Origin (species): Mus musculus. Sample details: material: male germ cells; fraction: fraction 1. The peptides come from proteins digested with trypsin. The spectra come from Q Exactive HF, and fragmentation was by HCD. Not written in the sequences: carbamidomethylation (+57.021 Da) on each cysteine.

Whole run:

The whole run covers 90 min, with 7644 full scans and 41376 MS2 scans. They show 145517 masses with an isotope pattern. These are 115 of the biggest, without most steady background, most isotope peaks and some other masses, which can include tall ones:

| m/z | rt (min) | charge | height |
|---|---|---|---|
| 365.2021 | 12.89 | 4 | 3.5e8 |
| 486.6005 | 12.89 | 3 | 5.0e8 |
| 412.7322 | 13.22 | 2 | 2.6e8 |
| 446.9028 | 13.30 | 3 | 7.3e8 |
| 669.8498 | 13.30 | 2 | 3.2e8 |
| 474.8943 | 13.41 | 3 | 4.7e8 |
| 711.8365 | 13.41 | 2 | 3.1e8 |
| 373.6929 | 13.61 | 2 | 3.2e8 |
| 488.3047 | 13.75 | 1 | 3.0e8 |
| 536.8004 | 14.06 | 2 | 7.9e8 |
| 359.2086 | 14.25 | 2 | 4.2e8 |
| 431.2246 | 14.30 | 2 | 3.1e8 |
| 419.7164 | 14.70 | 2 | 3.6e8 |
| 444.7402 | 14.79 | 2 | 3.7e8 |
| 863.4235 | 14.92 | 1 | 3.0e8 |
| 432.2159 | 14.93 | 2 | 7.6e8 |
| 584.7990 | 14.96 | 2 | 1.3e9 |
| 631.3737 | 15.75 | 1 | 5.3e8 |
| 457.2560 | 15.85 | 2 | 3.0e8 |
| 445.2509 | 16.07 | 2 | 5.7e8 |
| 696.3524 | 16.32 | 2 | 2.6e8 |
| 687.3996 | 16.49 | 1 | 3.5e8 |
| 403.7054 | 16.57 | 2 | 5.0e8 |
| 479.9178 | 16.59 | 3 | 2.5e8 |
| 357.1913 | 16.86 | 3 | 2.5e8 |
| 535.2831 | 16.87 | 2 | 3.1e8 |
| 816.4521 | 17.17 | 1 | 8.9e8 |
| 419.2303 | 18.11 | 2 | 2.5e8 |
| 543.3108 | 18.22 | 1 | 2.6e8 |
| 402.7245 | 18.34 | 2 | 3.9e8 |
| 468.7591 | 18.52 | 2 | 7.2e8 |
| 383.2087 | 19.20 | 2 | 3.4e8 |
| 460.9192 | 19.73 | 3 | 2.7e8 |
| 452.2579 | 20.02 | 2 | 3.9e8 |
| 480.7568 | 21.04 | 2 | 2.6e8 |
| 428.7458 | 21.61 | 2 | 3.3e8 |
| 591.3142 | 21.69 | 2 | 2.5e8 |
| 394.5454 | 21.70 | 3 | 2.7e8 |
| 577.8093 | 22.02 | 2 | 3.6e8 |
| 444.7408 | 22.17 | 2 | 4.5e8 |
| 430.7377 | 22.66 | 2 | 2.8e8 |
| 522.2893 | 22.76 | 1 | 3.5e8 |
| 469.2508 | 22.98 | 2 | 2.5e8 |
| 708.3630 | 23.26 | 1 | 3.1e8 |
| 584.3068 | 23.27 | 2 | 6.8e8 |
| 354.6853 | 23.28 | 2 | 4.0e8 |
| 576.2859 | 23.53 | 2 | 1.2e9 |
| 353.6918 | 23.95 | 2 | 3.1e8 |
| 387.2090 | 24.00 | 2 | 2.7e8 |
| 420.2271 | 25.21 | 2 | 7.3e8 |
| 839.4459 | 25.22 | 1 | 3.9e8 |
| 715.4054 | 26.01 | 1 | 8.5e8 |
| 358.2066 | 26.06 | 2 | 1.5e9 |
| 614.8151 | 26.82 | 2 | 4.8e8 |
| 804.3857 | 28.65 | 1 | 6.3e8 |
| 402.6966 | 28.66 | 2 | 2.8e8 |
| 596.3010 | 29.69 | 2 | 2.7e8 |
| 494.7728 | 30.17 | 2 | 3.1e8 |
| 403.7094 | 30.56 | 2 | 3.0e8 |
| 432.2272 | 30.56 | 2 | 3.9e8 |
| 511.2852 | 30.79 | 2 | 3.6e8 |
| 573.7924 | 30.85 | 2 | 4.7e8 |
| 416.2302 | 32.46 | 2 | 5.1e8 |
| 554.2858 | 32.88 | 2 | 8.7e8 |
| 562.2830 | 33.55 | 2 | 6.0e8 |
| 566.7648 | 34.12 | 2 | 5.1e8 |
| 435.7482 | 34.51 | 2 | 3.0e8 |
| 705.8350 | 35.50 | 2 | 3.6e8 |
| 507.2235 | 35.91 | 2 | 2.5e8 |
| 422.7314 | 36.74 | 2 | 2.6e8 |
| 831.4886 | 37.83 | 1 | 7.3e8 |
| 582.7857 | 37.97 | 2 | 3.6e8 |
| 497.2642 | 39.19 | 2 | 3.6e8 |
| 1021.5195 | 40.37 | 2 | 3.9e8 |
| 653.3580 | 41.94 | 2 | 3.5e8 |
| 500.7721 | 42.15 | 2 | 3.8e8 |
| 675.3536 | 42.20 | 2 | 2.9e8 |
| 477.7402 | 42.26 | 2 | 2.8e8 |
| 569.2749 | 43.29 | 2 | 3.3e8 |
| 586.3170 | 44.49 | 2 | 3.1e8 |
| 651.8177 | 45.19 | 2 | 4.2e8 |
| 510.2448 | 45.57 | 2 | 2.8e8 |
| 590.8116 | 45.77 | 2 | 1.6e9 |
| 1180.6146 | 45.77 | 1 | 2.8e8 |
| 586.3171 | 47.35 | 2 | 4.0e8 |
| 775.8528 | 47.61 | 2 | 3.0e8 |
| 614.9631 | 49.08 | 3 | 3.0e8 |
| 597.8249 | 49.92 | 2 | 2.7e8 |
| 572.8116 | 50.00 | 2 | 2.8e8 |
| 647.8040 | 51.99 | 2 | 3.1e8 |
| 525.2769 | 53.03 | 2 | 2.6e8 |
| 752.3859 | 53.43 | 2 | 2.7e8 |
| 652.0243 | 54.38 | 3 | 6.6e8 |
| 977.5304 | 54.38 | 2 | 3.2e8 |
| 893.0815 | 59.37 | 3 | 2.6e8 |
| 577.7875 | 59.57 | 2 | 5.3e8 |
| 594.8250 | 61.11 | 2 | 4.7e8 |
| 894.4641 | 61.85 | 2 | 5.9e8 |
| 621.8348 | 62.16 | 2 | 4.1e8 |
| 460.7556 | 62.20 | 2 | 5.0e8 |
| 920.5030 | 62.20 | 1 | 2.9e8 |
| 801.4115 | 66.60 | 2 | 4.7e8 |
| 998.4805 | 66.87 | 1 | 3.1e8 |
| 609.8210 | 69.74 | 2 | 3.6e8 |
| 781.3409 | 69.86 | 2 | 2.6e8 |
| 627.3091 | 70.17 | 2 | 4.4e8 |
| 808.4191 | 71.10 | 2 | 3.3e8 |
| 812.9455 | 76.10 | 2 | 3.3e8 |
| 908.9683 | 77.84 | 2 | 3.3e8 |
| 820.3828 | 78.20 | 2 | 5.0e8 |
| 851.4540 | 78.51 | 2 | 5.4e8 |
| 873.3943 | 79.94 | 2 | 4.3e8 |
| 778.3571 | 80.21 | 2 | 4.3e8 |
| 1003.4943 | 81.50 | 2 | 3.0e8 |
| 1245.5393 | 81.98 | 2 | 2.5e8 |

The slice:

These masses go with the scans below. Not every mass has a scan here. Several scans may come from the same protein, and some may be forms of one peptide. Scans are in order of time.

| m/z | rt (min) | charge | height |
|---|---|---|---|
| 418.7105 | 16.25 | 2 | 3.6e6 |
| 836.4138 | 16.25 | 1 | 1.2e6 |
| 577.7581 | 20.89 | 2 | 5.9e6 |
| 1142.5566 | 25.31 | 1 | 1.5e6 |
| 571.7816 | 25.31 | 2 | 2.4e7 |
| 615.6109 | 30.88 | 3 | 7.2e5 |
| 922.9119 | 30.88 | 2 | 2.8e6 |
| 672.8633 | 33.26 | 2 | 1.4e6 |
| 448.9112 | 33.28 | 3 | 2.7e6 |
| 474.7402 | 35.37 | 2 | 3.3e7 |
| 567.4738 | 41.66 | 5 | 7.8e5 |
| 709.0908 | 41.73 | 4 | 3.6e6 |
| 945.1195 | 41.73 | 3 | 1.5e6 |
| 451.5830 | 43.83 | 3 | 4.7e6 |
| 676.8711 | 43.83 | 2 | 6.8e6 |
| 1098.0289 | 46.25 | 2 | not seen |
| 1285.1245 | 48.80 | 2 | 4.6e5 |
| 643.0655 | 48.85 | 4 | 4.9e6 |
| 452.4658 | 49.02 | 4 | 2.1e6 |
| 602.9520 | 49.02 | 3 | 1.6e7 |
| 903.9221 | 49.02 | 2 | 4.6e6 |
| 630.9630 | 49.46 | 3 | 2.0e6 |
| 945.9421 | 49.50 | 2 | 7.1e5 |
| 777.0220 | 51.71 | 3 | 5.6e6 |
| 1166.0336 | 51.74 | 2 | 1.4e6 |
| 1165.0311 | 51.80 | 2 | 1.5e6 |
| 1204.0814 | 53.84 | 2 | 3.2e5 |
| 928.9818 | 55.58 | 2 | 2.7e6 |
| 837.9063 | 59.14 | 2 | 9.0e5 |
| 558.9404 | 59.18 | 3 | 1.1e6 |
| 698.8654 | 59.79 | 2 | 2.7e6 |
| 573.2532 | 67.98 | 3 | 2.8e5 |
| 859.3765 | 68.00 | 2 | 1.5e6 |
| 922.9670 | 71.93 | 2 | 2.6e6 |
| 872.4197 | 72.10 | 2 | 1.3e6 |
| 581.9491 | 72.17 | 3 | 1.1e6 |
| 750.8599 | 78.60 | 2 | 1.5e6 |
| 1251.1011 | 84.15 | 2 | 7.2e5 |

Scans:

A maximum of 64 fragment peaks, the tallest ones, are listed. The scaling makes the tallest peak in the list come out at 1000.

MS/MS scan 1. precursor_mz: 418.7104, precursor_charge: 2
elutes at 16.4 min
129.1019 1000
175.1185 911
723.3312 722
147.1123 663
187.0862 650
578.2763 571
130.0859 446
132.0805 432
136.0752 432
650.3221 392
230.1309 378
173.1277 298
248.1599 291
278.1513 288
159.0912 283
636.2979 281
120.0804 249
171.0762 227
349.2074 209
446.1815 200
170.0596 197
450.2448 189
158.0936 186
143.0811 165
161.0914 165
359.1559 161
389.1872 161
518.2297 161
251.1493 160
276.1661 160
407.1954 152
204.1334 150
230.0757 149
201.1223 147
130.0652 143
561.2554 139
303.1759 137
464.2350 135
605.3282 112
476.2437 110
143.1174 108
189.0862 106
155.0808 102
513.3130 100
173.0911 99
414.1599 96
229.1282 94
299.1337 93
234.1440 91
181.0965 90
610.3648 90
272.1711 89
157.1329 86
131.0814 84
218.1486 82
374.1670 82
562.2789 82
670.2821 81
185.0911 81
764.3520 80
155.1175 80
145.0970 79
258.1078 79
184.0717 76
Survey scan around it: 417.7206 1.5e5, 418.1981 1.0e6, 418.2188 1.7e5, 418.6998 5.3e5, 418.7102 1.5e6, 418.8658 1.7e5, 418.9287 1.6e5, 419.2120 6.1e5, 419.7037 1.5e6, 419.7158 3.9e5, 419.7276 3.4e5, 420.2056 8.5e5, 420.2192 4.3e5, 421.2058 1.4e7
Candidates:
  ISTQEMK, 98%
Protein: S phase cyclin A-associated protein in the ER (Scaper, F8VQ70)
Peak annotations: 129.1019 (y1-H2O) | 130.0859 (y1-NH3) | 147.1123 (y1) | 173.1277 (a2) | 201.1223 (b2) | 278.1513 (y2) | 359.1559 (internal TQE) | 389.1872 (y3-H2O) | 407.1954 (y3) | 518.2297 (y4-NH3) | 636.2979 (y5) | 723.3312 (y6)
Likely interfering peptide: AWNDTTK, 2+, precursor 418.20. Ions: 248.1599 (y2) | 349.2074 (y3) | 464.2350 (y4) | 578.2763 (y5) | 764.3520 (y6)

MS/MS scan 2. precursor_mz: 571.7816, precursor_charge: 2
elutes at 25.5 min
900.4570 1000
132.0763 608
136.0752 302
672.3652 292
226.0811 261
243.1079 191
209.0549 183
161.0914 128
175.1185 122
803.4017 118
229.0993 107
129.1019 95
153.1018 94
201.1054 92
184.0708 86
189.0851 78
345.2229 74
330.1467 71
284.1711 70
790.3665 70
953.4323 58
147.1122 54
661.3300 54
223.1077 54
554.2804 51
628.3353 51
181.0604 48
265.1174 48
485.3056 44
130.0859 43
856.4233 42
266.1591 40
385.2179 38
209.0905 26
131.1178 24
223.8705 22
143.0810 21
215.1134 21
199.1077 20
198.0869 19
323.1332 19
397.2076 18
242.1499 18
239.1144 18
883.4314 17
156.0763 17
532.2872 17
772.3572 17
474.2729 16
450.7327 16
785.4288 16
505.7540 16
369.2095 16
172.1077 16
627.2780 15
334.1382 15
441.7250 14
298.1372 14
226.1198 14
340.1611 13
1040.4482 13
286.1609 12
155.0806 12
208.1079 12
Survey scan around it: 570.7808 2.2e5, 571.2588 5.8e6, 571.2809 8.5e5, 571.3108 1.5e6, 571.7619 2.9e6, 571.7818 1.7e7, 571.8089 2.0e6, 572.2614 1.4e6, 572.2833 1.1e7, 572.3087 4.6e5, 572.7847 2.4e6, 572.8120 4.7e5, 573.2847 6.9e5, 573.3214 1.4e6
Candidates:
  NQPMTPEAVR, 99%
Protein: Peroxisomal multifunctional enzyme type 2 (Hsd17b4, P51660)
Peak annotations: 175.1185 (y1) | 199.1077 (internal TP) | 201.1054 (internal PM-CO) | 215.1134 (a2) | 226.0811 (b2-NH3) | 226.1198 (internal QP) | 229.0993 (internal PM) | 243.1079 (b2) | 286.1609 (y5++) | 298.1372 (internal PEA) | 323.1332 (b3-NH3) | 330.1467 (internal PMT) | 340.1611 (b3) | 345.2229 (y3) | 397.2076 (internal PEAV) | 441.7250 (y8-H2O++) | 450.7327 (y8++) | 505.7540 (y9-H2O++) | 627.2780 (internal PMTPEA) | 672.3652 (y6) | 803.4017 (y7) | 883.4314 (y8-NH3) | 900.4570 (y8)

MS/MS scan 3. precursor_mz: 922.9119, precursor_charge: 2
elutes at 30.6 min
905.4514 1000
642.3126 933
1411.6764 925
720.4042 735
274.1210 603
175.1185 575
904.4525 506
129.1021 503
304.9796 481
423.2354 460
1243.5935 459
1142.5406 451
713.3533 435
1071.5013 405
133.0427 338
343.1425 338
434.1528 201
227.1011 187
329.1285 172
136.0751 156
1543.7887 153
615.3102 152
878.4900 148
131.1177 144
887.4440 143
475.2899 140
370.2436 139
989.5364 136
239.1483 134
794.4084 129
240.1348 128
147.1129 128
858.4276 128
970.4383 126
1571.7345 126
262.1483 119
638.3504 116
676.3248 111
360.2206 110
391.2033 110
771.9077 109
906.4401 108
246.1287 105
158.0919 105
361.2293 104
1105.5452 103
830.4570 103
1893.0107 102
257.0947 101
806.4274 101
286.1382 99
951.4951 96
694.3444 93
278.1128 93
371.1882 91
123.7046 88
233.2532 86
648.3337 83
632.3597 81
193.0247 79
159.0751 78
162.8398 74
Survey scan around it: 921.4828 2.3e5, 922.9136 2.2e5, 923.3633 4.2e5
Candidates:
  LCCPATATQEAPGPESR, 99%
Protein: Zinc finger protein 428 (Znf428, Q8C1M2)
Peak annotations: 133.0427 (immonium C(cam)) | 158.0919 (y1-NH3) | 175.1185 (y1) | 246.1287 (a2) | 262.1483 (y2) | 274.1210 (b2) | 329.1285 (internal CPA) | 434.1528 (b3) | 642.3126 (y6) | 713.3533 (y7) | 1071.5013 (y10) | 1142.5406 (y11) | 1243.5935 (y12) | 1411.6764 (y14)

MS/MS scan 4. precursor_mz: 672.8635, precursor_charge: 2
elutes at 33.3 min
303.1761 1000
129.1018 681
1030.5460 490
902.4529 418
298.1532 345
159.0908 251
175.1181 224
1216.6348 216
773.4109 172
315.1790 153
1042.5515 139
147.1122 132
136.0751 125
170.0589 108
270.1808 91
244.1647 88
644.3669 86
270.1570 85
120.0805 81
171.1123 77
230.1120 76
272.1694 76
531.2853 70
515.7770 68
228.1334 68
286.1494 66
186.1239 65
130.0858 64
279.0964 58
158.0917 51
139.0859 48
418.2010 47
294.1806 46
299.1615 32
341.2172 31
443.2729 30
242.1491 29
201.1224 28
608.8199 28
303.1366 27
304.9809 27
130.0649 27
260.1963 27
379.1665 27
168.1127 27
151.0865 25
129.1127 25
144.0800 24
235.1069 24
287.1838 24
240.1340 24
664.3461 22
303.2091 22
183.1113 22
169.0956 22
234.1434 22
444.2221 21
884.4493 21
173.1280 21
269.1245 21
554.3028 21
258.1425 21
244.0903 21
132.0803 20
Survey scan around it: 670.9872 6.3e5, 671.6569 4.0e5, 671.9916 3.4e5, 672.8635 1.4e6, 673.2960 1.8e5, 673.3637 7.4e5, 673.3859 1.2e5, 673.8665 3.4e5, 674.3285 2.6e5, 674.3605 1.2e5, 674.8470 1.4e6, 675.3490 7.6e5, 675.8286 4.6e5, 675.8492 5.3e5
Candidates:
  KWKEELLDQR, 99%
Protein: S phase cyclin A-associated protein in the ER (Scaper, F8VQ70)
Peak annotations: 129.1127 (immonium R) | 158.0917 (y1-NH3) | 159.0908 (immonium W) | 175.1181 (y1) | 240.1340 (internal KE-H2O) | 244.0903 (internal DQ) | 258.1425 (internal KE) | 286.1494 (y2-NH3) | 287.1838 (a2) | 298.1532 (b2-NH3) | 303.1761 (y2) | 315.1790 (b2) | 418.2010 (y3) | 443.2729 (b3) | 444.2221 (internal WKE) | 515.7770 (y8++) | 531.2853 (y4) | 554.3028 (b4-H2O) | 608.8199 (y9++) | 644.3669 (y5) | 664.3461 (prec-NH3++) | 773.4109 (y6) | 884.4493 (y7-H2O) | 902.4529 (y7) | 1030.5460 (y8) | 1042.5515 (b8) | 1216.6348 (y9)

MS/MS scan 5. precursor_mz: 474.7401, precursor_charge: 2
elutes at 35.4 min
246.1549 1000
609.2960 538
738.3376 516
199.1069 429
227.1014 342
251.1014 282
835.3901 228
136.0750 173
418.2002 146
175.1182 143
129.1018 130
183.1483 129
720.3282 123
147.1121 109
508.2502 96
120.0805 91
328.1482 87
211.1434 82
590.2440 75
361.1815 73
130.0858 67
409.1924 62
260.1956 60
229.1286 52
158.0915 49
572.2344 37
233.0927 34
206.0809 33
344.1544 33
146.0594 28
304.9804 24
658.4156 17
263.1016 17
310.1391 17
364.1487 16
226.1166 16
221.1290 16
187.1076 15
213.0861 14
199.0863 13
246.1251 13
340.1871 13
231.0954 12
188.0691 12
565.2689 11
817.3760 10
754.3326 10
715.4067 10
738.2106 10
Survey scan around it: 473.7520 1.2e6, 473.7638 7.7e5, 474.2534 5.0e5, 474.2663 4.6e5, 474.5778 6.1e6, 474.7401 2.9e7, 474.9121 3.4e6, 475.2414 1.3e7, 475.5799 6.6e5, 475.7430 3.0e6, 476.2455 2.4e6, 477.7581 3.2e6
Candidates: no reliable match

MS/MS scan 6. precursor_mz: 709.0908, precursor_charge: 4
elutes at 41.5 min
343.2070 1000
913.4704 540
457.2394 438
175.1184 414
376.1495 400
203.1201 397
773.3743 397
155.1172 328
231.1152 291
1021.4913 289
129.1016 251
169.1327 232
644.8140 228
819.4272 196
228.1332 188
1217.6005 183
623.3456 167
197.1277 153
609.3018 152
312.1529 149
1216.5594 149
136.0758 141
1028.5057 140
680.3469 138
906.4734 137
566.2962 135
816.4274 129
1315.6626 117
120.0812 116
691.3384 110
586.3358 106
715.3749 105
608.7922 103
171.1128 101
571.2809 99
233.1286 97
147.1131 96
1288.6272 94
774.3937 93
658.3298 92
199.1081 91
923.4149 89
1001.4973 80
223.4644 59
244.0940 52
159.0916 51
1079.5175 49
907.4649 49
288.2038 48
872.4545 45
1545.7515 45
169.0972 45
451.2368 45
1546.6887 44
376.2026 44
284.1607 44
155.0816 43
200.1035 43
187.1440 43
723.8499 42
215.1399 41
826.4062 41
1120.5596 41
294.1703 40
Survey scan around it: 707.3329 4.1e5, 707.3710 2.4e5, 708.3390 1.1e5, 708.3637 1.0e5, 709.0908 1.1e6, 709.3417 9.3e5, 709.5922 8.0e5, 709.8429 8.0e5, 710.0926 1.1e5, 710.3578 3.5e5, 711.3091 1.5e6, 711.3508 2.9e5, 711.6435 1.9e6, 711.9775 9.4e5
Candidates:
  VMVHRPQGPELDADPYDPTEKDPAR, 99%
Protein: Nucleolar complex protein 4 homolog (Noc4l, Q8BHY2)
Peak annotations: 136.0758 (immonium Y) | 155.0816 (internal GP) | 169.0972 (internal PA) | 171.1128 (internal PT-CO) | 175.1184 (y1) | 199.1081 (internal PT) | 203.1201 (a2) | 231.1152 (b2) | 294.1703 (internal HR) | 343.2070 (y3) | 376.1495 (internal DPY) | 457.2394 (y8++) | 566.2962 (b10++) | 586.3358 (y5) | 623.3456 (b5) | 644.8140 (y11++) | 680.3469 (b12++) | 715.3749 (y6) | 773.3743 (b14++) | 816.4274 (y7) | 913.4704 (y8) | 1028.5057 (y9) | 1288.6272 (y11) | 1545.7515 (b14)

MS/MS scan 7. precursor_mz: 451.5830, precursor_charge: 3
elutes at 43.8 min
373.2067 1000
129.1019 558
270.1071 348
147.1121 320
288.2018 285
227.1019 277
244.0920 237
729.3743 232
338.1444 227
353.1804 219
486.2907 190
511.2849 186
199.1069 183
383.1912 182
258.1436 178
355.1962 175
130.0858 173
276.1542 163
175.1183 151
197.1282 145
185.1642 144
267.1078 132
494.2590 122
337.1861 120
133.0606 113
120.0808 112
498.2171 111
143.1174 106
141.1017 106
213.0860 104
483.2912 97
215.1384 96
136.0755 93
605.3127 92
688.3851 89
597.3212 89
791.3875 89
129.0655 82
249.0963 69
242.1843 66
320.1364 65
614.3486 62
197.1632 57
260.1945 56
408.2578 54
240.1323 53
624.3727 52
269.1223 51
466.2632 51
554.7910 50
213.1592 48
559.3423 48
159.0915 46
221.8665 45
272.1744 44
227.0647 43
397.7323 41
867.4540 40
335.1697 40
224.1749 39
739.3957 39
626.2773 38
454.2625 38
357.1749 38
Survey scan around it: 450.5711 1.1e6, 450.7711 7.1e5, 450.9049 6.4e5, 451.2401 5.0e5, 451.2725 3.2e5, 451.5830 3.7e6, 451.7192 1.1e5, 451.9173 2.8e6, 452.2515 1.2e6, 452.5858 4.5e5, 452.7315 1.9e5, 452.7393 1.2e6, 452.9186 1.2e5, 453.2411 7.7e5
Candidates:
  KLPDGIDQLPEK, 99%
Protein: MORC family CW-type zinc finger protein 3 (Morc3, F7BJB9)
Peak annotations: 129.1019 (y1-H2O) | 130.0858 (y1-NH3) | 147.1121 (y1) | 224.1749 (b2-H2O) | 242.1843 (b2) | 258.1436 (y2-H2O) | 270.1071 (internal PDG) | 276.1542 (y2) | 355.1962 (y3-H2O) | 357.1749 (internal IDQ) | 373.2067 (y3) | 383.1912 (internal LPDG) | 454.2625 (b4) | 483.2912 (a5) | 486.2907 (y4) | 494.2590 (b5-NH3) | 498.2171 (internal PDGID) | 511.2849 (b5) | 597.3212 (y5-NH3) | 614.3486 (y5) | 624.3727 (b6) | 626.2773 (internal PDGIDQ) | 729.3743 (y6) | 739.3957 (b7) | 867.4540 (b8)

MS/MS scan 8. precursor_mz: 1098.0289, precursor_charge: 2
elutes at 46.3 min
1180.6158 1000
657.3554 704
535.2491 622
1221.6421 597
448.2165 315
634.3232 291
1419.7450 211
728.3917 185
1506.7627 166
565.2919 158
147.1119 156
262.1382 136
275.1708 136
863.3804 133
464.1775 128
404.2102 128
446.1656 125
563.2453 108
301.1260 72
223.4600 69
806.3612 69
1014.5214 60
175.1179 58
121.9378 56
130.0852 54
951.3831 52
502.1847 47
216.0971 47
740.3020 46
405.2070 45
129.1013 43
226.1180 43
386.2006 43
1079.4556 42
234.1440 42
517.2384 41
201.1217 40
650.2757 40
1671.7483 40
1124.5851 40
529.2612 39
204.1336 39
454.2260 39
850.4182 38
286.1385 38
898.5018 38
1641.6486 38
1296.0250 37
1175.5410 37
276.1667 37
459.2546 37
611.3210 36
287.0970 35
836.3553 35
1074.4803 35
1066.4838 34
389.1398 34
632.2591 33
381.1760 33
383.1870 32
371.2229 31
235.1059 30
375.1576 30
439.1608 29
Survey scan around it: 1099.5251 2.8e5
Candidates: unknown
Seems to contain ions of: SQGGGDSVSPTPPEGLAPGVEAGK, 2+, precursor 1097.53. Ions: 147.1119 (y1) | 204.1336 (y2) | 216.0971 (b2) | 275.1708 (y3) | 657.3554 (y7) | 728.3917 (y8) | 898.5018 (y10) | 1221.6421 (y13) | 1419.7450 (y15)

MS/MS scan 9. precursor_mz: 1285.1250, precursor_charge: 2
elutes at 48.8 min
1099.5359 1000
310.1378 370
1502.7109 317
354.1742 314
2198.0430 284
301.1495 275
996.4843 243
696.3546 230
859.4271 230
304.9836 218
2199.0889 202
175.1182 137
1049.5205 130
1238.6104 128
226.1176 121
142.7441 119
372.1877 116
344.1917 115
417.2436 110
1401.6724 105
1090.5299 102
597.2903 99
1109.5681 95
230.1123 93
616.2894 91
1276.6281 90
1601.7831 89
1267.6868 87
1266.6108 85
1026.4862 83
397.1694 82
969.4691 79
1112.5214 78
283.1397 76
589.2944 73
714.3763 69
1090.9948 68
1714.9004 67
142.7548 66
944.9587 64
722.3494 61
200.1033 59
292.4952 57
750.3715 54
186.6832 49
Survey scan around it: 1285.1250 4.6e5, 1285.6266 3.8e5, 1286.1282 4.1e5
Candidates:
  ATAGAPPDSSLVTYELHSRPEQDK, 99%
Protein: Dynactin subunit 2 (Dctn2, Q99KJ8)
Peak annotations: 200.1033 (internal AGA) | 226.1176 (b3-H2O) | 230.1123 (internal TAG) | 283.1397 (b4-H2O) | 301.1495 (b4) | 310.1378 (internal PPD) | 344.1917 (a5) | 354.1742 (b5-H2O) | 372.1877 (b5) | 397.1694 (internal PPDS) | 616.2894 (y5) | 859.4271 (y7) | 944.9587 (y16++) | 996.4843 (y8) | 1049.5205 (b12-H2O) | 1090.5299 (b21++) | 1099.5359 (y19++) | 1109.5681 (y9) | 1238.6104 (y10) | 1276.6281 (prec-NH3++) | 1401.6724 (y11) | 1502.7109 (y12) | 1601.7831 (y13) | 2198.0430 (y19)

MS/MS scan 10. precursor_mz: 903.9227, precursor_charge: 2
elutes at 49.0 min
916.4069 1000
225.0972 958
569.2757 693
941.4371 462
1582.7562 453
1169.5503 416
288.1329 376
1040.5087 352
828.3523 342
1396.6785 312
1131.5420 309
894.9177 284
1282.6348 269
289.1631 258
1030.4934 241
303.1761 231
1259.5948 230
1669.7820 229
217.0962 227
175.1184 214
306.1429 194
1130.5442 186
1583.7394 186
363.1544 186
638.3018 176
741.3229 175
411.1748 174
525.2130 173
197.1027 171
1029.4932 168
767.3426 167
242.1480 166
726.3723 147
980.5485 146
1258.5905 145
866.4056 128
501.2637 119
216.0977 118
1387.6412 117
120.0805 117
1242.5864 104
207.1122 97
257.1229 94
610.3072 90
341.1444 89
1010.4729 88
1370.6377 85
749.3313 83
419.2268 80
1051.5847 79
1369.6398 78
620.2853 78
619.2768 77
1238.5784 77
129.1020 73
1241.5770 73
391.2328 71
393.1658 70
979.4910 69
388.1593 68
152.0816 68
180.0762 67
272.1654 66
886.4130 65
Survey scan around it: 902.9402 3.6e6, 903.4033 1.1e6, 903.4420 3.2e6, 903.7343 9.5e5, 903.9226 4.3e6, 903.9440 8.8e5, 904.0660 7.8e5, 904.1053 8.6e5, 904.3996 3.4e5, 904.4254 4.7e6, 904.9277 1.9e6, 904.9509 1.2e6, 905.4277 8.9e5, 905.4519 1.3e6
Candidates:
  HSWNLEVLSGDHEQR, 99%
Protein: La-related protein 7 (Larp7, Q05CL8)
Peak annotations: 175.1184 (y1) | 197.1027 (a2) | 225.0972 (b2) | 303.1761 (y2) | 388.1593 (internal SWN) | 393.1658 (b3-H2O) | 411.1748 (b3) | 525.2130 (b4) | 569.2757 (y4) | 610.3072 (a5) | 620.2853 (b5-H2O) | 638.3018 (b5) | 741.3229 (y6) | 749.3313 (b6-H2O) | 767.3426 (b6) | 828.3523 (y7) | 866.4056 (b7) | 894.9177 (prec-H2O++) | 941.4371 (y8) | 979.4910 (b8) | 1040.5087 (y9) | 1169.5503 (y10) | 1238.5784 (b11) | 1282.6348 (y11) | 1396.6785 (y12) | 1582.7562 (y13) | 1669.7820 (y14)
Likely interfering peptide: FSALQQTLPAENTDNR, 2+, precursor 902.94. Ions: 289.1631 (y2) | 306.1429 (b3) | 419.2268 (b4) | 619.2768 (y5) | 916.4069 (y8) | 1029.4932 (y9) | 1130.5442 (y10) | 1258.5905 (y11)

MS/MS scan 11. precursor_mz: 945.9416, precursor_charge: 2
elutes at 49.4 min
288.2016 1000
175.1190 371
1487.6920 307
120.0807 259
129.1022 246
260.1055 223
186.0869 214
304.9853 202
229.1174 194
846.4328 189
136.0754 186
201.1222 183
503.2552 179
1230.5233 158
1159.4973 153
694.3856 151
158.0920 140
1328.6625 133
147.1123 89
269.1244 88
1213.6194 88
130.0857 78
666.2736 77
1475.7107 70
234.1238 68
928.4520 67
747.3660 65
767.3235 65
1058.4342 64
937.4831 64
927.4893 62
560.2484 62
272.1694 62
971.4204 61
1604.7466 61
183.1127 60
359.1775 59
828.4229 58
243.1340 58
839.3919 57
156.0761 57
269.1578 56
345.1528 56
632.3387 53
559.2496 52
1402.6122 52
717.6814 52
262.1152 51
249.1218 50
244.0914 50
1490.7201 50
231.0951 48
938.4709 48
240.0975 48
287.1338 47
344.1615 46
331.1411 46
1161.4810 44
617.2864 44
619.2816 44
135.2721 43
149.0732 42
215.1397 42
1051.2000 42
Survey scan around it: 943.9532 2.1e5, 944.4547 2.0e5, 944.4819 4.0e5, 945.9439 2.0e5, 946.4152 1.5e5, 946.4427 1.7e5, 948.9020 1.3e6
Candidates:
  NATEFDFEKDKYDIR, 99%
Protein: MORC family CW-type zinc finger protein 3 (Morc3, F7BJB9)
Peak annotations: 120.0807 (immonium F) | 136.0754 (immonium Y) | 158.0920 (a2) | 175.1190 (y1) | 186.0869 (b2) | 269.1244 (b3-H2O) | 287.1338 (b3) | 288.2016 (y2) | 694.3856 (y5) | 1213.6194 (y9) | 1475.7107 (y11) | 1604.7466 (y12)

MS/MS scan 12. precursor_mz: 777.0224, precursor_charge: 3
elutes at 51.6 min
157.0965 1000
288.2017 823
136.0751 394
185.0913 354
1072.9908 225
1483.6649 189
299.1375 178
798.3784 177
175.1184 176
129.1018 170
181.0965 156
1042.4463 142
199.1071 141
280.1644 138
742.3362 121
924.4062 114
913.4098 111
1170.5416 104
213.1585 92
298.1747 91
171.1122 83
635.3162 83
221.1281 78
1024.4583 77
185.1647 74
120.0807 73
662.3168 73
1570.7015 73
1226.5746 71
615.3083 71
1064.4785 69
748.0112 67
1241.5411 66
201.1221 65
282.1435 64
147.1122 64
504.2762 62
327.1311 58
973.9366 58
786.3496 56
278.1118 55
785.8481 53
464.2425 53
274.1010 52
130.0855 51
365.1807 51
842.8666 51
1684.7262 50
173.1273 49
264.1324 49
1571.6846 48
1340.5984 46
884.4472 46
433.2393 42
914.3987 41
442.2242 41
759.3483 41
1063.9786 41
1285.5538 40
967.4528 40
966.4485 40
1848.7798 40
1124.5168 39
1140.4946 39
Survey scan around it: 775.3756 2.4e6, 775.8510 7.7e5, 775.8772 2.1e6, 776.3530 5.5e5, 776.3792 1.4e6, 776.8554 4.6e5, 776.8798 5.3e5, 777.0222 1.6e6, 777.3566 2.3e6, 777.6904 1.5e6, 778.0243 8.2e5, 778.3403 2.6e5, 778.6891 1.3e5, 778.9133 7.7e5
Candidates:
  SPPTVYNSPTDKEDYMTDLR, 99%
Protein: Transmembrane protein 209 (Tmem209, Q8BRG8)
Peak annotations: 136.0751 (immonium Y) | 157.0965 (a2) | 171.1122 (internal PT-CO) | 173.1273 (internal TV-CO) | 175.1184 (y1) | 181.0965 (internal PT-H2O) | 185.0913 (b2) | 199.1071 (internal PT) | 201.1221 (internal TV) | 264.1324 (b3-H2O) | 278.1118 (internal YN) | 280.1644 (internal PTV-H2O) | 282.1435 (b3) | 288.2017 (y2) | 298.1747 (internal PTV) | 365.1807 (b4-H2O) | 442.2242 (internal PTDK) | 504.2762 (y4) | 635.3162 (y5) | 742.3362 (y12++) | 748.0112 (y19+++) | 785.8481 (y13++) | 786.3496 (y13++ M+1) | 798.3784 (y6) | 842.8666 (y14++) | 913.4098 (y7) | 924.4062 (y15++) | 973.9366 (y16++) | 1024.4583 (y17++) | 1042.4463 (y8) | 1063.9786 (y18-H2O++) | 1064.4785 (y18-NH3++) | 1072.9908 (y18++) | 1170.5416 (y9) | 1483.6649 (y12) | 1570.7015 (y13) | 1684.7262 (y14)

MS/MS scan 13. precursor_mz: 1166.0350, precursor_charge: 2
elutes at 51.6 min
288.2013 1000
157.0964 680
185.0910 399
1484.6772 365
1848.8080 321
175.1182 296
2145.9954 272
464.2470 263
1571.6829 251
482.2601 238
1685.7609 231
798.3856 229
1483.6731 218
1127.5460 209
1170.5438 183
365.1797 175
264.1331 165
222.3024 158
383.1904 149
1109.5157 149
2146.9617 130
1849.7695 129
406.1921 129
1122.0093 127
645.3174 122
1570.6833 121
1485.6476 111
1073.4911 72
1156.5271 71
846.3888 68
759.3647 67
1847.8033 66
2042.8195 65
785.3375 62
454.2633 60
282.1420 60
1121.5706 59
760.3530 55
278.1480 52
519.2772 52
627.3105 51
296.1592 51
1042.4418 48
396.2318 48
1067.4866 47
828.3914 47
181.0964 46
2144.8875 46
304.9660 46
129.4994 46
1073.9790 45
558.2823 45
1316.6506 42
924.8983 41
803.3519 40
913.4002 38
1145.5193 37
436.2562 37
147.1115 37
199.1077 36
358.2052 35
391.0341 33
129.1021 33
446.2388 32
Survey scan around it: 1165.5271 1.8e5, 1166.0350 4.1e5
Candidates:
  SPPTVYNSPTDKEDYMTDLR picked at isotope +2, 98%
Protein: Transmembrane protein 209 (Tmem209, Q8BRG8)
Peak annotations: 157.0964 (a2) | 175.1182 (y1) | 181.0964 (internal PT-H2O) | 185.0910 (b2) | 199.1077 (internal PT) | 264.1331 (b3-H2O) | 278.1480 (internal PPT-H2O) | 282.1420 (b3) | 288.2013 (y2) | 296.1592 (internal PPT) | 365.1797 (b4-H2O) | 383.1904 (b4) | 454.2633 (a5) | 464.2470 (b5-H2O) | 482.2601 (b5) | 627.3105 (b6-H2O) | 645.3174 (b6) | 759.3647 (b7) | 798.3856 (y6) | 828.3914 (b8-H2O) | 846.3888 (b8) | 913.4002 (y7) | 1042.4418 (y8) | 1156.5271 (prec-NH3++) | 1170.5438 (y9) | 1483.6731 (y12) | 1484.6772 (y12 M+1) | 1570.6833 (y13) | 1571.6829 (y13 M+1) | 1847.8033 (y15) | 1848.8080 (y15 M+1)

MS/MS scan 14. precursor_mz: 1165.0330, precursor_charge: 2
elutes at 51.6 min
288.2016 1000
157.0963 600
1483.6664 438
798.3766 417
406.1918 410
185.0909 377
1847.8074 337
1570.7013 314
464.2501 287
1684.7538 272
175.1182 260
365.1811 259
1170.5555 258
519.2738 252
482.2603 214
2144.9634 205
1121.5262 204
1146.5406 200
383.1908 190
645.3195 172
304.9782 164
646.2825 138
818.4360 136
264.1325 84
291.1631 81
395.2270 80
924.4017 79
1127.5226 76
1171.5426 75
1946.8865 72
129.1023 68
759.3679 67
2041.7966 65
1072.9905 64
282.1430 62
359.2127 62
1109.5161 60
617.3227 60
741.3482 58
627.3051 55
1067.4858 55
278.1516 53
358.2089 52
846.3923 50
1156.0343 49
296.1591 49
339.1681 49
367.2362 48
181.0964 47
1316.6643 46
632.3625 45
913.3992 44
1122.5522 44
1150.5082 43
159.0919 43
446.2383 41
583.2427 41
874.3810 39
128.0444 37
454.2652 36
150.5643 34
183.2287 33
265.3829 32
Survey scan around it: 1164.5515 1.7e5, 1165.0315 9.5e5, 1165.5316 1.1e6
Same neutral mass as scan 12, at another charge and at about the same time. The peaks in common include scan 12's y6, y7, y9, y12, y13, y14, y15++ and y18++.
Candidates:
  SPPTVYNSPTDKEDYMTDLR, 99%
Protein: Transmembrane protein 209 (Tmem209, Q8BRG8)
Peak annotations: 157.0963 (a2) | 175.1182 (y1) | 185.0909 (b2) | 264.1325 (b3-H2O) | 282.1430 (b3) | 288.2016 (y2) | 296.1591 (internal PPT) | 365.1811 (b4-H2O) | 383.1908 (b4) | 395.2270 (internal PPTV) | 454.2652 (a5) | 464.2501 (b5-H2O) | 482.2603 (b5) | 617.3227 (a6) | 627.3051 (b6-H2O) | 645.3195 (b6) | 741.3482 (b7-H2O) | 759.3679 (b7) | 798.3766 (y6) | 846.3923 (b8) | 913.3992 (y7) | 924.4017 (y15++) | 1072.9905 (y18++) | 1121.5262 (y19++) | 1156.0343 (prec-H2O++) | 1170.5555 (y9) | 1483.6664 (y12) | 1570.7013 (y13) | 1684.7538 (y14) | 1847.8074 (y15) | 1946.8865 (y16) | 2144.9634 (y18)

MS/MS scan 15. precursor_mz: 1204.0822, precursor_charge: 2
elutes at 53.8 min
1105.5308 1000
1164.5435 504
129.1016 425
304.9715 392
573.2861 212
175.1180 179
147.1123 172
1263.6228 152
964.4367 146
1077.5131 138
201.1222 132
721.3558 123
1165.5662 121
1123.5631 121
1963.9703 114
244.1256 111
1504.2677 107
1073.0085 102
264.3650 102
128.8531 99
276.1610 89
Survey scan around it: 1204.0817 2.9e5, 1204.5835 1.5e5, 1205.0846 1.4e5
Candidates:
  SLDKENQESLVSLNEGGMETVK, 90%
Protein: Nestin (Nes, Q6P5H2)
Peak annotations: 129.1016 (y1-H2O) | 147.1123 (y1) | 201.1222 (b2) | 573.2861 (b5) | 721.3558 (y7) | 964.4367 (y9) | 1077.5131 (y10) | 1164.5435 (y11) | 1263.6228 (y12)

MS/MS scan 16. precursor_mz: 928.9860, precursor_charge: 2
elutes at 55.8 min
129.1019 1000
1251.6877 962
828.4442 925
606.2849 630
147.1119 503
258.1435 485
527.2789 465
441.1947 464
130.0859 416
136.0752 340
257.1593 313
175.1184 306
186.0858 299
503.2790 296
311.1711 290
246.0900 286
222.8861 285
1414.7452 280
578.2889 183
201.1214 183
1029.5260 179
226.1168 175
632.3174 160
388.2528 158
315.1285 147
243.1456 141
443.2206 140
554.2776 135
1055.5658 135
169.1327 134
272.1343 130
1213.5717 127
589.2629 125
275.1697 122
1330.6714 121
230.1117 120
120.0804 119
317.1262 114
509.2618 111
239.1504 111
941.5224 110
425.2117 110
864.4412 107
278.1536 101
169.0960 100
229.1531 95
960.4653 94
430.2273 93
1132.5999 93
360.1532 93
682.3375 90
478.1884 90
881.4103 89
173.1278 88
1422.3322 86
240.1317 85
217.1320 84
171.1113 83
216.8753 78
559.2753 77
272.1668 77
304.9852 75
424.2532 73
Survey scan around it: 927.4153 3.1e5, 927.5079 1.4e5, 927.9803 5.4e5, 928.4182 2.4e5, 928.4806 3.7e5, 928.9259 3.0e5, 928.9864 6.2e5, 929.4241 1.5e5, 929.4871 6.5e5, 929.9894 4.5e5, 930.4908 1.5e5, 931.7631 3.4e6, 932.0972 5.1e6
Candidates:
  KNAEYPVNLPVEDIQK, 99%
Protein: MORC family CW-type zinc finger protein 3 (Morc3, F7BJB9)
Peak annotations: 129.1019 (y1-H2O) | 130.0859 (y1-NH3) | 136.0752 (immonium Y) | 147.1119 (y1) | 186.0858 (internal NA) | 226.1168 (b2-NH3) | 243.1456 (b2) | 257.1593 (y2-H2O) | 258.1435 (y2-NH3) | 275.1697 (y2) | 311.1711 (internal PVN) | 315.1285 (internal NAE) | 388.2528 (y3) | 424.2532 (internal PVNL) | 425.2117 (b4-H2O) | 441.1947 (internal PVED) | 443.2206 (b4) | 478.1884 (internal NAEY) | 503.2790 (y4) | 554.2776 (internal PVEDI) | 578.2889 (a5) | 589.2629 (b5-NH3) | 606.2849 (b5) | 632.3174 (y5) | 682.3375 (internal PVEDIQ) | 828.4442 (y7) | 941.5224 (y8) | 1029.5260 (b9) | 1055.5658 (y9) | 1251.6877 (y11) | 1414.7452 (y12)

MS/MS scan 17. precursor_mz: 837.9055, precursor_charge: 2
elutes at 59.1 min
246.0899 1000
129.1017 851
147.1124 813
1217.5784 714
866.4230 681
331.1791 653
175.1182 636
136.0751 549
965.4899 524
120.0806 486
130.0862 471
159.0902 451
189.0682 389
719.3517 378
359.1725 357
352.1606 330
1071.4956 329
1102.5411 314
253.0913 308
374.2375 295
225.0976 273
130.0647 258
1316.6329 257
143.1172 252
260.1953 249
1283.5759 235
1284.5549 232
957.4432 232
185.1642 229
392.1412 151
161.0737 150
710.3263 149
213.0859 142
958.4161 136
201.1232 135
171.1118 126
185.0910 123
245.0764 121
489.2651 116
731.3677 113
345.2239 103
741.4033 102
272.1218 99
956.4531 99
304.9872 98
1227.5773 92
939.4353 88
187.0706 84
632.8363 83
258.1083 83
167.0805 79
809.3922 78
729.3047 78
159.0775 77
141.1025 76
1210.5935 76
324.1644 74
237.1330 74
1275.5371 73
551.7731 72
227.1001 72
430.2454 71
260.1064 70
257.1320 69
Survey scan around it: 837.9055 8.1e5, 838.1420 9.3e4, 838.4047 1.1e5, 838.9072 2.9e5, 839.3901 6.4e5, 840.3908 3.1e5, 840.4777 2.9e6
Candidates:
  GMGLVN[Deamidated]HVFTEDNLK, 99%
Protein: Amidophosphoribosyltransferase (Ppat, Q8CIH9)
Peak annotations: 120.0806 (immonium F) | 129.1017 (y1-H2O) | 130.0862 (y1-NH3) | 143.1172 (internal GL-CO) | 147.1124 (y1) | 161.0737 (a2) | 171.1118 (internal GL) | 189.0682 (b2) | 225.0976 (internal N[Deamidated]H-CO) | 237.1330 (internal HV) | 245.0764 (internal ED) | 246.0899 (b3) | 253.0913 (internal N[Deamidated]H) | 260.1953 (y2) | 331.1791 (a4) | 352.1606 (internal VN[Deamidated]H) | 359.1725 (b4) | 374.2375 (y3) | 489.2651 (y4) | 551.7731 (y9++) | 710.3263 (b7) | 719.3517 (y6) | 809.3922 (b8) | 866.4230 (y7) | 939.4353 (b9-NH3) | 956.4531 (b9) | 965.4899 (y8) | 1102.5411 (y9) | 1217.5784 (y10) | 1283.5759 (b12-H2O) | 1284.5549 (b12-NH3) | 1316.6329 (y11)

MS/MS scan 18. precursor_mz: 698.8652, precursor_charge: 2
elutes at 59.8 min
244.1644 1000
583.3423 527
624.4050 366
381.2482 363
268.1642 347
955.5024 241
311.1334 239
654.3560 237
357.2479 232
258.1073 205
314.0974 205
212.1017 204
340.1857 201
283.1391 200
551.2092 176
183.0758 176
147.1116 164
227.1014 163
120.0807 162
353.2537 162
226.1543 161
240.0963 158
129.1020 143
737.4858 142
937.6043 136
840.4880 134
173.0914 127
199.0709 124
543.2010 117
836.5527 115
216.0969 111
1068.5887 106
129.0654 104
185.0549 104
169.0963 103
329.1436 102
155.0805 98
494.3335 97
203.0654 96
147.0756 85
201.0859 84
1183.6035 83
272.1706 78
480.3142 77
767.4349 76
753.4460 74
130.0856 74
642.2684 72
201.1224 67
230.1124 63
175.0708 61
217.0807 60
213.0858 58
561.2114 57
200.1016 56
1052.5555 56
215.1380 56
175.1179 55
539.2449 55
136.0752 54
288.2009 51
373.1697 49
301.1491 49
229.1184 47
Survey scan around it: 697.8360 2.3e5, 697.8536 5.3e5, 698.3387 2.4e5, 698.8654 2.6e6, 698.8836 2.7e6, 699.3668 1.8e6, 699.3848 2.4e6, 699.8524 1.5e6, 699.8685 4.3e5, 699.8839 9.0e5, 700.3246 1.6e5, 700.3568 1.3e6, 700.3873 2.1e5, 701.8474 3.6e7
Candidates:
  EAGALDSGIPELPK, 99%
Protein: Nestin (Nes, Q6P5H2)
Peak annotations: 129.1020 (y1-H2O) | 130.0856 (y1-NH3) | 147.1116 (y1) | 173.0914 (a2) | 183.0758 (b2-H2O) | 200.1016 (internal AGA) | 201.0859 (b2) | 226.1543 (y2-H2O) | 230.1124 (a3) | 240.0963 (b3-H2O) | 244.1644 (y2) | 258.1073 (b3) | 268.1642 (internal GIP) | 301.1491 (a4) | 311.1334 (b4-H2O) | 329.1436 (b4) | 340.1857 (internal IPE) | 357.2479 (y3) | 373.1697 (internal LDSG) | 539.2449 (b6-H2O) | 583.3423 (y5) | 753.4460 (y7) | 955.5024 (y9) | 1068.5887 (y10)
Likely interfering peptide: DSEQTVIPAVIPK, 2+, precursor 698.88. Ions: 203.0654 (b2) | 561.2114 (b5) | 624.4050 (y6) | 737.4858 (y7) | 836.5527 (y8) | 937.6043 (y9)

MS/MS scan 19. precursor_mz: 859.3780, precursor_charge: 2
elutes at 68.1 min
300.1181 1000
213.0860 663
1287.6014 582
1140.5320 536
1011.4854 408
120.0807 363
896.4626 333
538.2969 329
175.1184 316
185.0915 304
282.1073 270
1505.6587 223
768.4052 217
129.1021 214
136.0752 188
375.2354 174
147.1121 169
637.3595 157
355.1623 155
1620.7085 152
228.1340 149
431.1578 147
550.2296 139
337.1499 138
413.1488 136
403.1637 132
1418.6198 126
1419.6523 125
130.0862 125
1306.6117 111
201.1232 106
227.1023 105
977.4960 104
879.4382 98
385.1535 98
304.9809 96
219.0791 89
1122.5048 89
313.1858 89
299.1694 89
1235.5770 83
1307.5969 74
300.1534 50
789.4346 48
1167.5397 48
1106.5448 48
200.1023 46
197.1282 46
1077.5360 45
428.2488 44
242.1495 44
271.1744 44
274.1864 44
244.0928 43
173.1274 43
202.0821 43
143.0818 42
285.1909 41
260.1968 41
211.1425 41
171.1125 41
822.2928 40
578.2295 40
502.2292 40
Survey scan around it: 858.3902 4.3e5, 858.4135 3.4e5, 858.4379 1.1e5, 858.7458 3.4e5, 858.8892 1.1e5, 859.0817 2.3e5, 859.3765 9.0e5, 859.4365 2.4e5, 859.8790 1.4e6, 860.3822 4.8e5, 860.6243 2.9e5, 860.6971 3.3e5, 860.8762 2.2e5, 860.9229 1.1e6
Candidates:
  PDSMFEDQMVYTVR, 99%
Protein: Amidophosphoribosyltransferase (Ppat, Q8CIH9)
Peak annotations: 120.0807 (immonium F) | 136.0752 (immonium Y) | 173.1274 (internal TV-CO) | 175.1184 (y1) | 185.0915 (a2) | 201.1232 (internal TV) | 213.0860 (b2) | 219.0791 (internal SM) | 244.0928 (internal DQ) | 274.1864 (y2) | 282.1073 (b3-H2O) | 300.1181 (b3) | 375.2354 (y3) | 403.1637 (a4) | 413.1488 (b4-H2O) | 431.1578 (b4) | 538.2969 (y4) | 550.2296 (a5) | 578.2295 (b5) | 637.3595 (y5) | 768.4052 (y6) | 822.2928 (b7) | 879.4382 (y7-NH3) | 896.4626 (y7) | 1011.4854 (y8) | 1140.5320 (y9) | 1287.6014 (y10) | 1505.6587 (y12) | 1620.7085 (y13)

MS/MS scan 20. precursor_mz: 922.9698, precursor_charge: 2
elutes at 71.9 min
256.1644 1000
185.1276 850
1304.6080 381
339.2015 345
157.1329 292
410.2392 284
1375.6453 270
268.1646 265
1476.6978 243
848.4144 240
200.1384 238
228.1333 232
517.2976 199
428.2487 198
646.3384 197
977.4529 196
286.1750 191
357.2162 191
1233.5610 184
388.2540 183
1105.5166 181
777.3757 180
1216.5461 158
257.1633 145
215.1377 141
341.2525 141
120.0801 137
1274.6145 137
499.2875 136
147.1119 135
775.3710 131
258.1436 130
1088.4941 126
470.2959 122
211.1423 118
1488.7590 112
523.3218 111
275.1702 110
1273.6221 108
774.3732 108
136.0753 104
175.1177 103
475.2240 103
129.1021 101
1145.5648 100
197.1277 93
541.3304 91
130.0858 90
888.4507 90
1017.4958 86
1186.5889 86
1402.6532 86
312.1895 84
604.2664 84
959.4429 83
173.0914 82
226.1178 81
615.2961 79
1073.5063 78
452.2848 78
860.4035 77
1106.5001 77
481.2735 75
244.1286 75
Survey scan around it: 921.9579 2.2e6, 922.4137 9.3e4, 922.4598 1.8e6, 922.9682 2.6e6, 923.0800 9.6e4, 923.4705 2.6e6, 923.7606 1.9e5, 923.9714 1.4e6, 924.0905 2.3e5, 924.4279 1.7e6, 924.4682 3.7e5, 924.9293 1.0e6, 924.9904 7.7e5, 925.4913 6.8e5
Candidates:
  LAALTAAQQEAMEELQK, 99%
Protein: S phase cyclin A-associated protein in the ER (Scaper, F8VQ70)
Peak annotations: 129.1021 (y1-H2O) | 130.0858 (y1-NH3) | 147.1119 (y1) | 157.1329 (a2) | 173.0914 (internal TA) | 185.1276 (b2) | 197.1277 (internal LT-H2O) | 215.1377 (internal LT) | 226.1178 (internal TAA-H2O) | 244.1286 (internal TAA) | 256.1644 (b3) | 258.1436 (y2-NH3) | 268.1646 (internal ALT-H2O) | 275.1702 (y2) | 286.1750 (internal ALT) | 388.2540 (y3) | 452.2848 (b5-H2O) | 470.2959 (b5) | 499.2875 (y4-H2O) | 517.2976 (y4) | 523.3218 (b6-H2O) | 541.3304 (b6) | 646.3384 (y5) | 777.3757 (y6) | 848.4144 (y7) | 959.4429 (y8-H2O) | 977.4529 (y8) | 1088.4941 (y9-NH3) | 1105.5166 (y9) | 1216.5461 (y10-NH3) | 1233.5610 (y10) | 1304.6080 (y11) | 1375.6453 (y12) | 1476.6978 (y13)

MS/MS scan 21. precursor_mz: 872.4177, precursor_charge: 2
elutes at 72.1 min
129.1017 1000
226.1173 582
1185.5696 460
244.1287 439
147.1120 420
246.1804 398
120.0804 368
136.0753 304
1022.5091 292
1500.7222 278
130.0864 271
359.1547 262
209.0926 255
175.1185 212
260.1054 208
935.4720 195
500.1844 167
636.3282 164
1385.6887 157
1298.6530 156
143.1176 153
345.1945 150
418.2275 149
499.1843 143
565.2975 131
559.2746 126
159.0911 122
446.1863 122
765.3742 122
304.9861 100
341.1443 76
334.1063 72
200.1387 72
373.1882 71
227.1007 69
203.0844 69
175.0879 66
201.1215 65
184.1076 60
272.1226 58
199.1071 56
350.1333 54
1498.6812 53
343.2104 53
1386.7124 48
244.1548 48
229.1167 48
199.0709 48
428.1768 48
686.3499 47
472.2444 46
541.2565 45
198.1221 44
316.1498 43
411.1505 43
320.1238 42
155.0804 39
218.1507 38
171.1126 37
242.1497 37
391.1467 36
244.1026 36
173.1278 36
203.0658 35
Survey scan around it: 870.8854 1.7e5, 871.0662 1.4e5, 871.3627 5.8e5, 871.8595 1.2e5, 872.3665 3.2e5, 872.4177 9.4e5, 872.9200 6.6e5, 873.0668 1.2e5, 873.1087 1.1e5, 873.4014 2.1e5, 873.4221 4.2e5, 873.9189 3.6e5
Candidates:
  DKN[Deamidated]SIYSGLEAFGDVK, 99%
Protein: Hydroxymethylglutaryl-CoA synthase, cytoplasmic (Hmgcs1, Q8JZK9)
Peak annotations: 120.0804 (immonium F) | 129.1017 (y1-H2O) | 130.0864 (y1-NH3) | 136.0753 (immonium Y) | 143.1176 (internal GL-CO) | 147.1120 (y1) | 171.1126 (internal GL) | 173.1278 (internal SI-CO) | 201.1215 (internal SI) | 203.0658 (internal N[Deamidated]S) | 226.1173 (b2-H2O) | 227.1007 (b2-NH3) | 244.1287 (b2) | 246.1804 (y2) | 272.1226 (internal GDV) | 316.1498 (internal N[Deamidated]SI) | 320.1238 (internal FGD) | 341.1443 (b3-H2O) | 359.1547 (b3) | 418.2275 (y4) | 428.1768 (b4-H2O) | 446.1863 (b4) | 541.2565 (b5-H2O) | 559.2746 (b5) | 565.2975 (y5) | 636.3282 (y6) | 765.3742 (y7) | 935.4720 (y9) | 1022.5091 (y10) | 1185.5696 (y11) | 1298.6530 (y12) | 1385.6887 (y13) | 1498.6812 (b14) | 1500.7222 (y14)

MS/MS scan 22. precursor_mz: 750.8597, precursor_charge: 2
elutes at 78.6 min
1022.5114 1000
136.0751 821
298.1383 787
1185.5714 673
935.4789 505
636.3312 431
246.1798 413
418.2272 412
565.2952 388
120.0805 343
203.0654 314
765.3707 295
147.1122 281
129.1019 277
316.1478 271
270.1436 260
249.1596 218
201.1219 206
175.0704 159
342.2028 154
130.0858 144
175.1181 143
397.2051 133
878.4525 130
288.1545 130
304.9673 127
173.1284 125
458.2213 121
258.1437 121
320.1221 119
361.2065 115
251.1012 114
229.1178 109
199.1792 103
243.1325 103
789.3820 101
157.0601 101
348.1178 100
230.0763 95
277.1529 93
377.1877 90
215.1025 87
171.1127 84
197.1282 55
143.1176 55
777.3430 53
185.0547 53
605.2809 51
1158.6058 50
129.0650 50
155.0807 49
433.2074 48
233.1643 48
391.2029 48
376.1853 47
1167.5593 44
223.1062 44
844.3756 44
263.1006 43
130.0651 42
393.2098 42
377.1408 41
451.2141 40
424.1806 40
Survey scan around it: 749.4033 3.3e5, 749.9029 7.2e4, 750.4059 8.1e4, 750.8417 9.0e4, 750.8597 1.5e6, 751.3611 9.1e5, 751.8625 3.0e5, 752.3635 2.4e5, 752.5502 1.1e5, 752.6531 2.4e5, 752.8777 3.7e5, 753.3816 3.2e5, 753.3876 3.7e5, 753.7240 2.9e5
Against scan 21, this peptide measures about 243.12 Da lighter. Recurring here: scan 21's y2, y4, y5, y6, y7, y9, y10 and y11. Shifted by that mass: scan 21's b4 to 203.0654 (b2 here).
Candidates:
  N[Deamidated]SIYSGLEAFGDVK, 98%
Protein: Hydroxymethylglutaryl-CoA synthase, cytoplasmic (Hmgcs1, Q8JZK9)
Peak annotations: 120.0805 (immonium F) | 129.1019 (y1-H2O) | 130.0858 (y1-NH3) | 136.0751 (immonium Y) | 143.1176 (internal GL-CO) | 147.1122 (y1) | 171.1127 (internal GL) | 173.1284 (internal SI-CO) | 175.0704 (a2) | 185.0547 (b2-H2O) | 201.1219 (internal SI) | 203.0654 (b2) | 215.1025 (internal DV) | 223.1062 (internal YS-CO) | 243.1325 (internal LE) | 246.1798 (y2) | 249.1596 (internal IY-CO) | 251.1012 (internal YS) | 258.1437 (internal SGL) | 277.1529 (internal IY) | 288.1545 (a3) | 298.1383 (b3-H2O) | 316.1478 (b3) | 320.1221 (internal FGD) | 361.2065 (y3) | 418.2272 (y4) | 451.2141 (internal SIYS) | 565.2952 (y5) | 636.3312 (y6) | 765.3707 (y7) | 878.4525 (y8) | 935.4789 (y9) | 1022.5114 (y10) | 1167.5593 (y11-H2O) | 1185.5714 (y11)

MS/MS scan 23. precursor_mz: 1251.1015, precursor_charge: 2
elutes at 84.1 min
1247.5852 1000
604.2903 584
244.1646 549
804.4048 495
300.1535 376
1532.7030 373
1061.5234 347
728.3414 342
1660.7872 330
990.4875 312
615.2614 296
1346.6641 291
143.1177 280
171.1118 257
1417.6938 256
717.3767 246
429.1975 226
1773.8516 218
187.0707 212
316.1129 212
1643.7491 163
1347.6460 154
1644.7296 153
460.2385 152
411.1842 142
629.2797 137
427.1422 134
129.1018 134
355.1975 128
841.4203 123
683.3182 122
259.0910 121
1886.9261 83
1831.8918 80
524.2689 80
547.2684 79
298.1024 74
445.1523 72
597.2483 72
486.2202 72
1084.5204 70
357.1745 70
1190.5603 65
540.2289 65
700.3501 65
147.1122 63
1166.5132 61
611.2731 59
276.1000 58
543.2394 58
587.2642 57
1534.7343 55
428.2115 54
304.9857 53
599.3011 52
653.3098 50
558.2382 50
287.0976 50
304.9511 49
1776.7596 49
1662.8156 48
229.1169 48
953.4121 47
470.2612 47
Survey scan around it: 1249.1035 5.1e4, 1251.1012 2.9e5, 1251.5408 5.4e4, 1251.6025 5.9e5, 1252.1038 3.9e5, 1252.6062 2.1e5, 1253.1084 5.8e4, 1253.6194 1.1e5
Candidates:
  AVEEGELLQDAVGEAWSLGSSEPK, 99%
Protein: Nestin (Nes, Q6P5H2)
Peak annotations: 129.1018 (y1-H2O) | 143.1177 (a2) | 147.1122 (y1) | 171.1118 (b2) | 187.0707 (internal EG) | 229.1169 (internal VE) | 244.1646 (y2) | 259.0910 (internal EE) | 298.1024 (internal EEG-H2O) | 300.1535 (b3) | 316.1129 (internal EEG) | 355.1975 (y3-H2O) | 357.1745 (internal LQD) | 411.1842 (b4-H2O) | 428.2115 (internal LQDA) | 429.1975 (b4) | 445.1523 (internal EEGE) | 460.2385 (y4) | 470.2612 (internal LLQD) | 486.2202 (b5) | 547.2684 (y5) | 587.2642 (y6-NH3) | 597.2483 (b6-H2O) | 604.2903 (y6) | 615.2614 (b6) | 700.3501 (y7-NH3) | 717.3767 (y7) | 728.3414 (b7) | 804.4048 (y8) | 841.4203 (b8) | 990.4875 (y9) | 1061.5234 (y10) | 1084.5204 (b10) | 1190.5603 (y11) | 1247.5852 (y12) | 1346.6641 (y13) | 1417.6938 (y14) | 1532.7030 (y15) | 1643.7491 (y16-NH3) | 1660.7872 (y16) | 1773.8516 (y17) | 1886.9261 (y18)

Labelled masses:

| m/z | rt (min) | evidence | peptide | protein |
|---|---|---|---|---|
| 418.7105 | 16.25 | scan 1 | ISTQEMK | Scaper |
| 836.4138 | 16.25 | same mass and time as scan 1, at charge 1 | ISTQEMK | Scaper |
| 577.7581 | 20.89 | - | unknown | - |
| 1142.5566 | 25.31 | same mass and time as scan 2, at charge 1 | NQPMTPEAVR | Hsd17b4 |
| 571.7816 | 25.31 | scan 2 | NQPMTPEAVR | Hsd17b4 |
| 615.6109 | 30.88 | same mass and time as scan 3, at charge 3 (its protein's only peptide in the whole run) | LCCPATATQEAPGPESR | Znf428 (rests on one peptide) |
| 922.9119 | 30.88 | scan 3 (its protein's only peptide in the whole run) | LCCPATATQEAPGPESR | Znf428 (rests on one peptide) |
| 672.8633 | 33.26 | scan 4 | KWKEELLDQR | Scaper |
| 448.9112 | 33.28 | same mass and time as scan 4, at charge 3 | KWKEELLDQR | Scaper |
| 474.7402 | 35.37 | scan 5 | unknown | - |
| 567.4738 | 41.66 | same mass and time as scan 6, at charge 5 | VMVHRPQGPELDADPYDPTEKDPAR | Noc4l |
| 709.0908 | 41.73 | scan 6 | VMVHRPQGPELDADPYDPTEKDPAR | Noc4l |
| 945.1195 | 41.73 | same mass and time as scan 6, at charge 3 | VMVHRPQGPELDADPYDPTEKDPAR | Noc4l |
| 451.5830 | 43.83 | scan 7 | KLPDGIDQLPEK | Morc3 |
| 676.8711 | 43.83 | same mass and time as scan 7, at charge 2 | KLPDGIDQLPEK | Morc3 |
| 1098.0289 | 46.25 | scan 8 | unknown | - |
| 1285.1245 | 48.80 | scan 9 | ATAGAPPDSSLVTYELHSRPEQDK | Dctn2 |
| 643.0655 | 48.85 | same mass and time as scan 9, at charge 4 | ATAGAPPDSSLVTYELHSRPEQDK | Dctn2 |
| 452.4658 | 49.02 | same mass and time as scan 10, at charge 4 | HSWNLEVLSGDHEQR | Larp7 |
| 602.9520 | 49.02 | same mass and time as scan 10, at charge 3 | HSWNLEVLSGDHEQR | Larp7 |
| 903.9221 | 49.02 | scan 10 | HSWNLEVLSGDHEQR | Larp7 |
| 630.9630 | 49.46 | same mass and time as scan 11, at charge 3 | NATEFDFEKDKYDIR | Morc3 |
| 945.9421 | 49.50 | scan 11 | NATEFDFEKDKYDIR | Morc3 |
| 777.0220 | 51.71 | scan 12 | SPPTVYNSPTDKEDYMTDLR | Tmem209 |
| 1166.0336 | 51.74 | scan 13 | SPPTVYNSPTDKEDYMTDLR picked at isotope +2 | Tmem209 |
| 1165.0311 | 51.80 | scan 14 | SPPTVYNSPTDKEDYMTDLR | Tmem209 |
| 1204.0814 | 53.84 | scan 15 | SLDKENQESLVSLNEGGMETVK | Nes |
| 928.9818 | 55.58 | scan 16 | KNAEYPVNLPVEDIQK | Morc3 |
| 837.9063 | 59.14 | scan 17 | GMGLVN[Deamidated]HVFTEDNLK | Ppat |
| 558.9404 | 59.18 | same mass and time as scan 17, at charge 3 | GMGLVN[Deamidated]HVFTEDNLK | Ppat |
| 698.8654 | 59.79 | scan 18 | EAGALDSGIPELPK | Nes |
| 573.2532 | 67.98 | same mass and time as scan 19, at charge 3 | PDSMFEDQMVYTVR | Ppat |
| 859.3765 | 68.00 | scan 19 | PDSMFEDQMVYTVR | Ppat |
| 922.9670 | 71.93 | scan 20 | LAALTAAQQEAMEELQK | Scaper |
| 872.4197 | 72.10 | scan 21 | DKN[Deamidated]SIYSGLEAFGDVK | Hmgcs1 |
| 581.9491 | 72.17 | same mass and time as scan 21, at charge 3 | DKN[Deamidated]SIYSGLEAFGDVK | Hmgcs1 |
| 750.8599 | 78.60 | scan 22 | N[Deamidated]SIYSGLEAFGDVK | Hmgcs1 |
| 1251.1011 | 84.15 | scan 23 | AVEEGELLQDAVGEAWSLGSSEPK | Nes |

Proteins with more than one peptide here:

- Scans 1, 4 and 20: 3 peptides of S phase cyclin A-associated protein in the ER (Scaper, F8VQ70). These scans cover residues 580-589, 727-743 and 1079-1085 of its 1398 residues.
- Scans 7, 11 and 16: 3 peptides of MORC family CW-type zinc finger protein 3 (Morc3, F7BJB9). These scans cover residues 206-220, 389-404 and 421-432 of its 942 residues.
- Scans 15, 18 and 23: 3 peptides of Nestin (Nes, Q6P5H2). These scans cover residues 1084-1105, 1271-1294 and 1403-1416 of its 1864 residues.
- Scans 17 and 19: 2 peptides of Amidophosphoribosyltransferase (Ppat, Q8CIH9). These scans cover residues 66-80 and 290-303 of its 517 residues.
- Scans 21 and 22: 2 peptides of Hydroxymethylglutaryl-CoA synthase, cytoplasmic (Hmgcs1, Q8JZK9). These scans cover residues 290-305 of its 520 residues.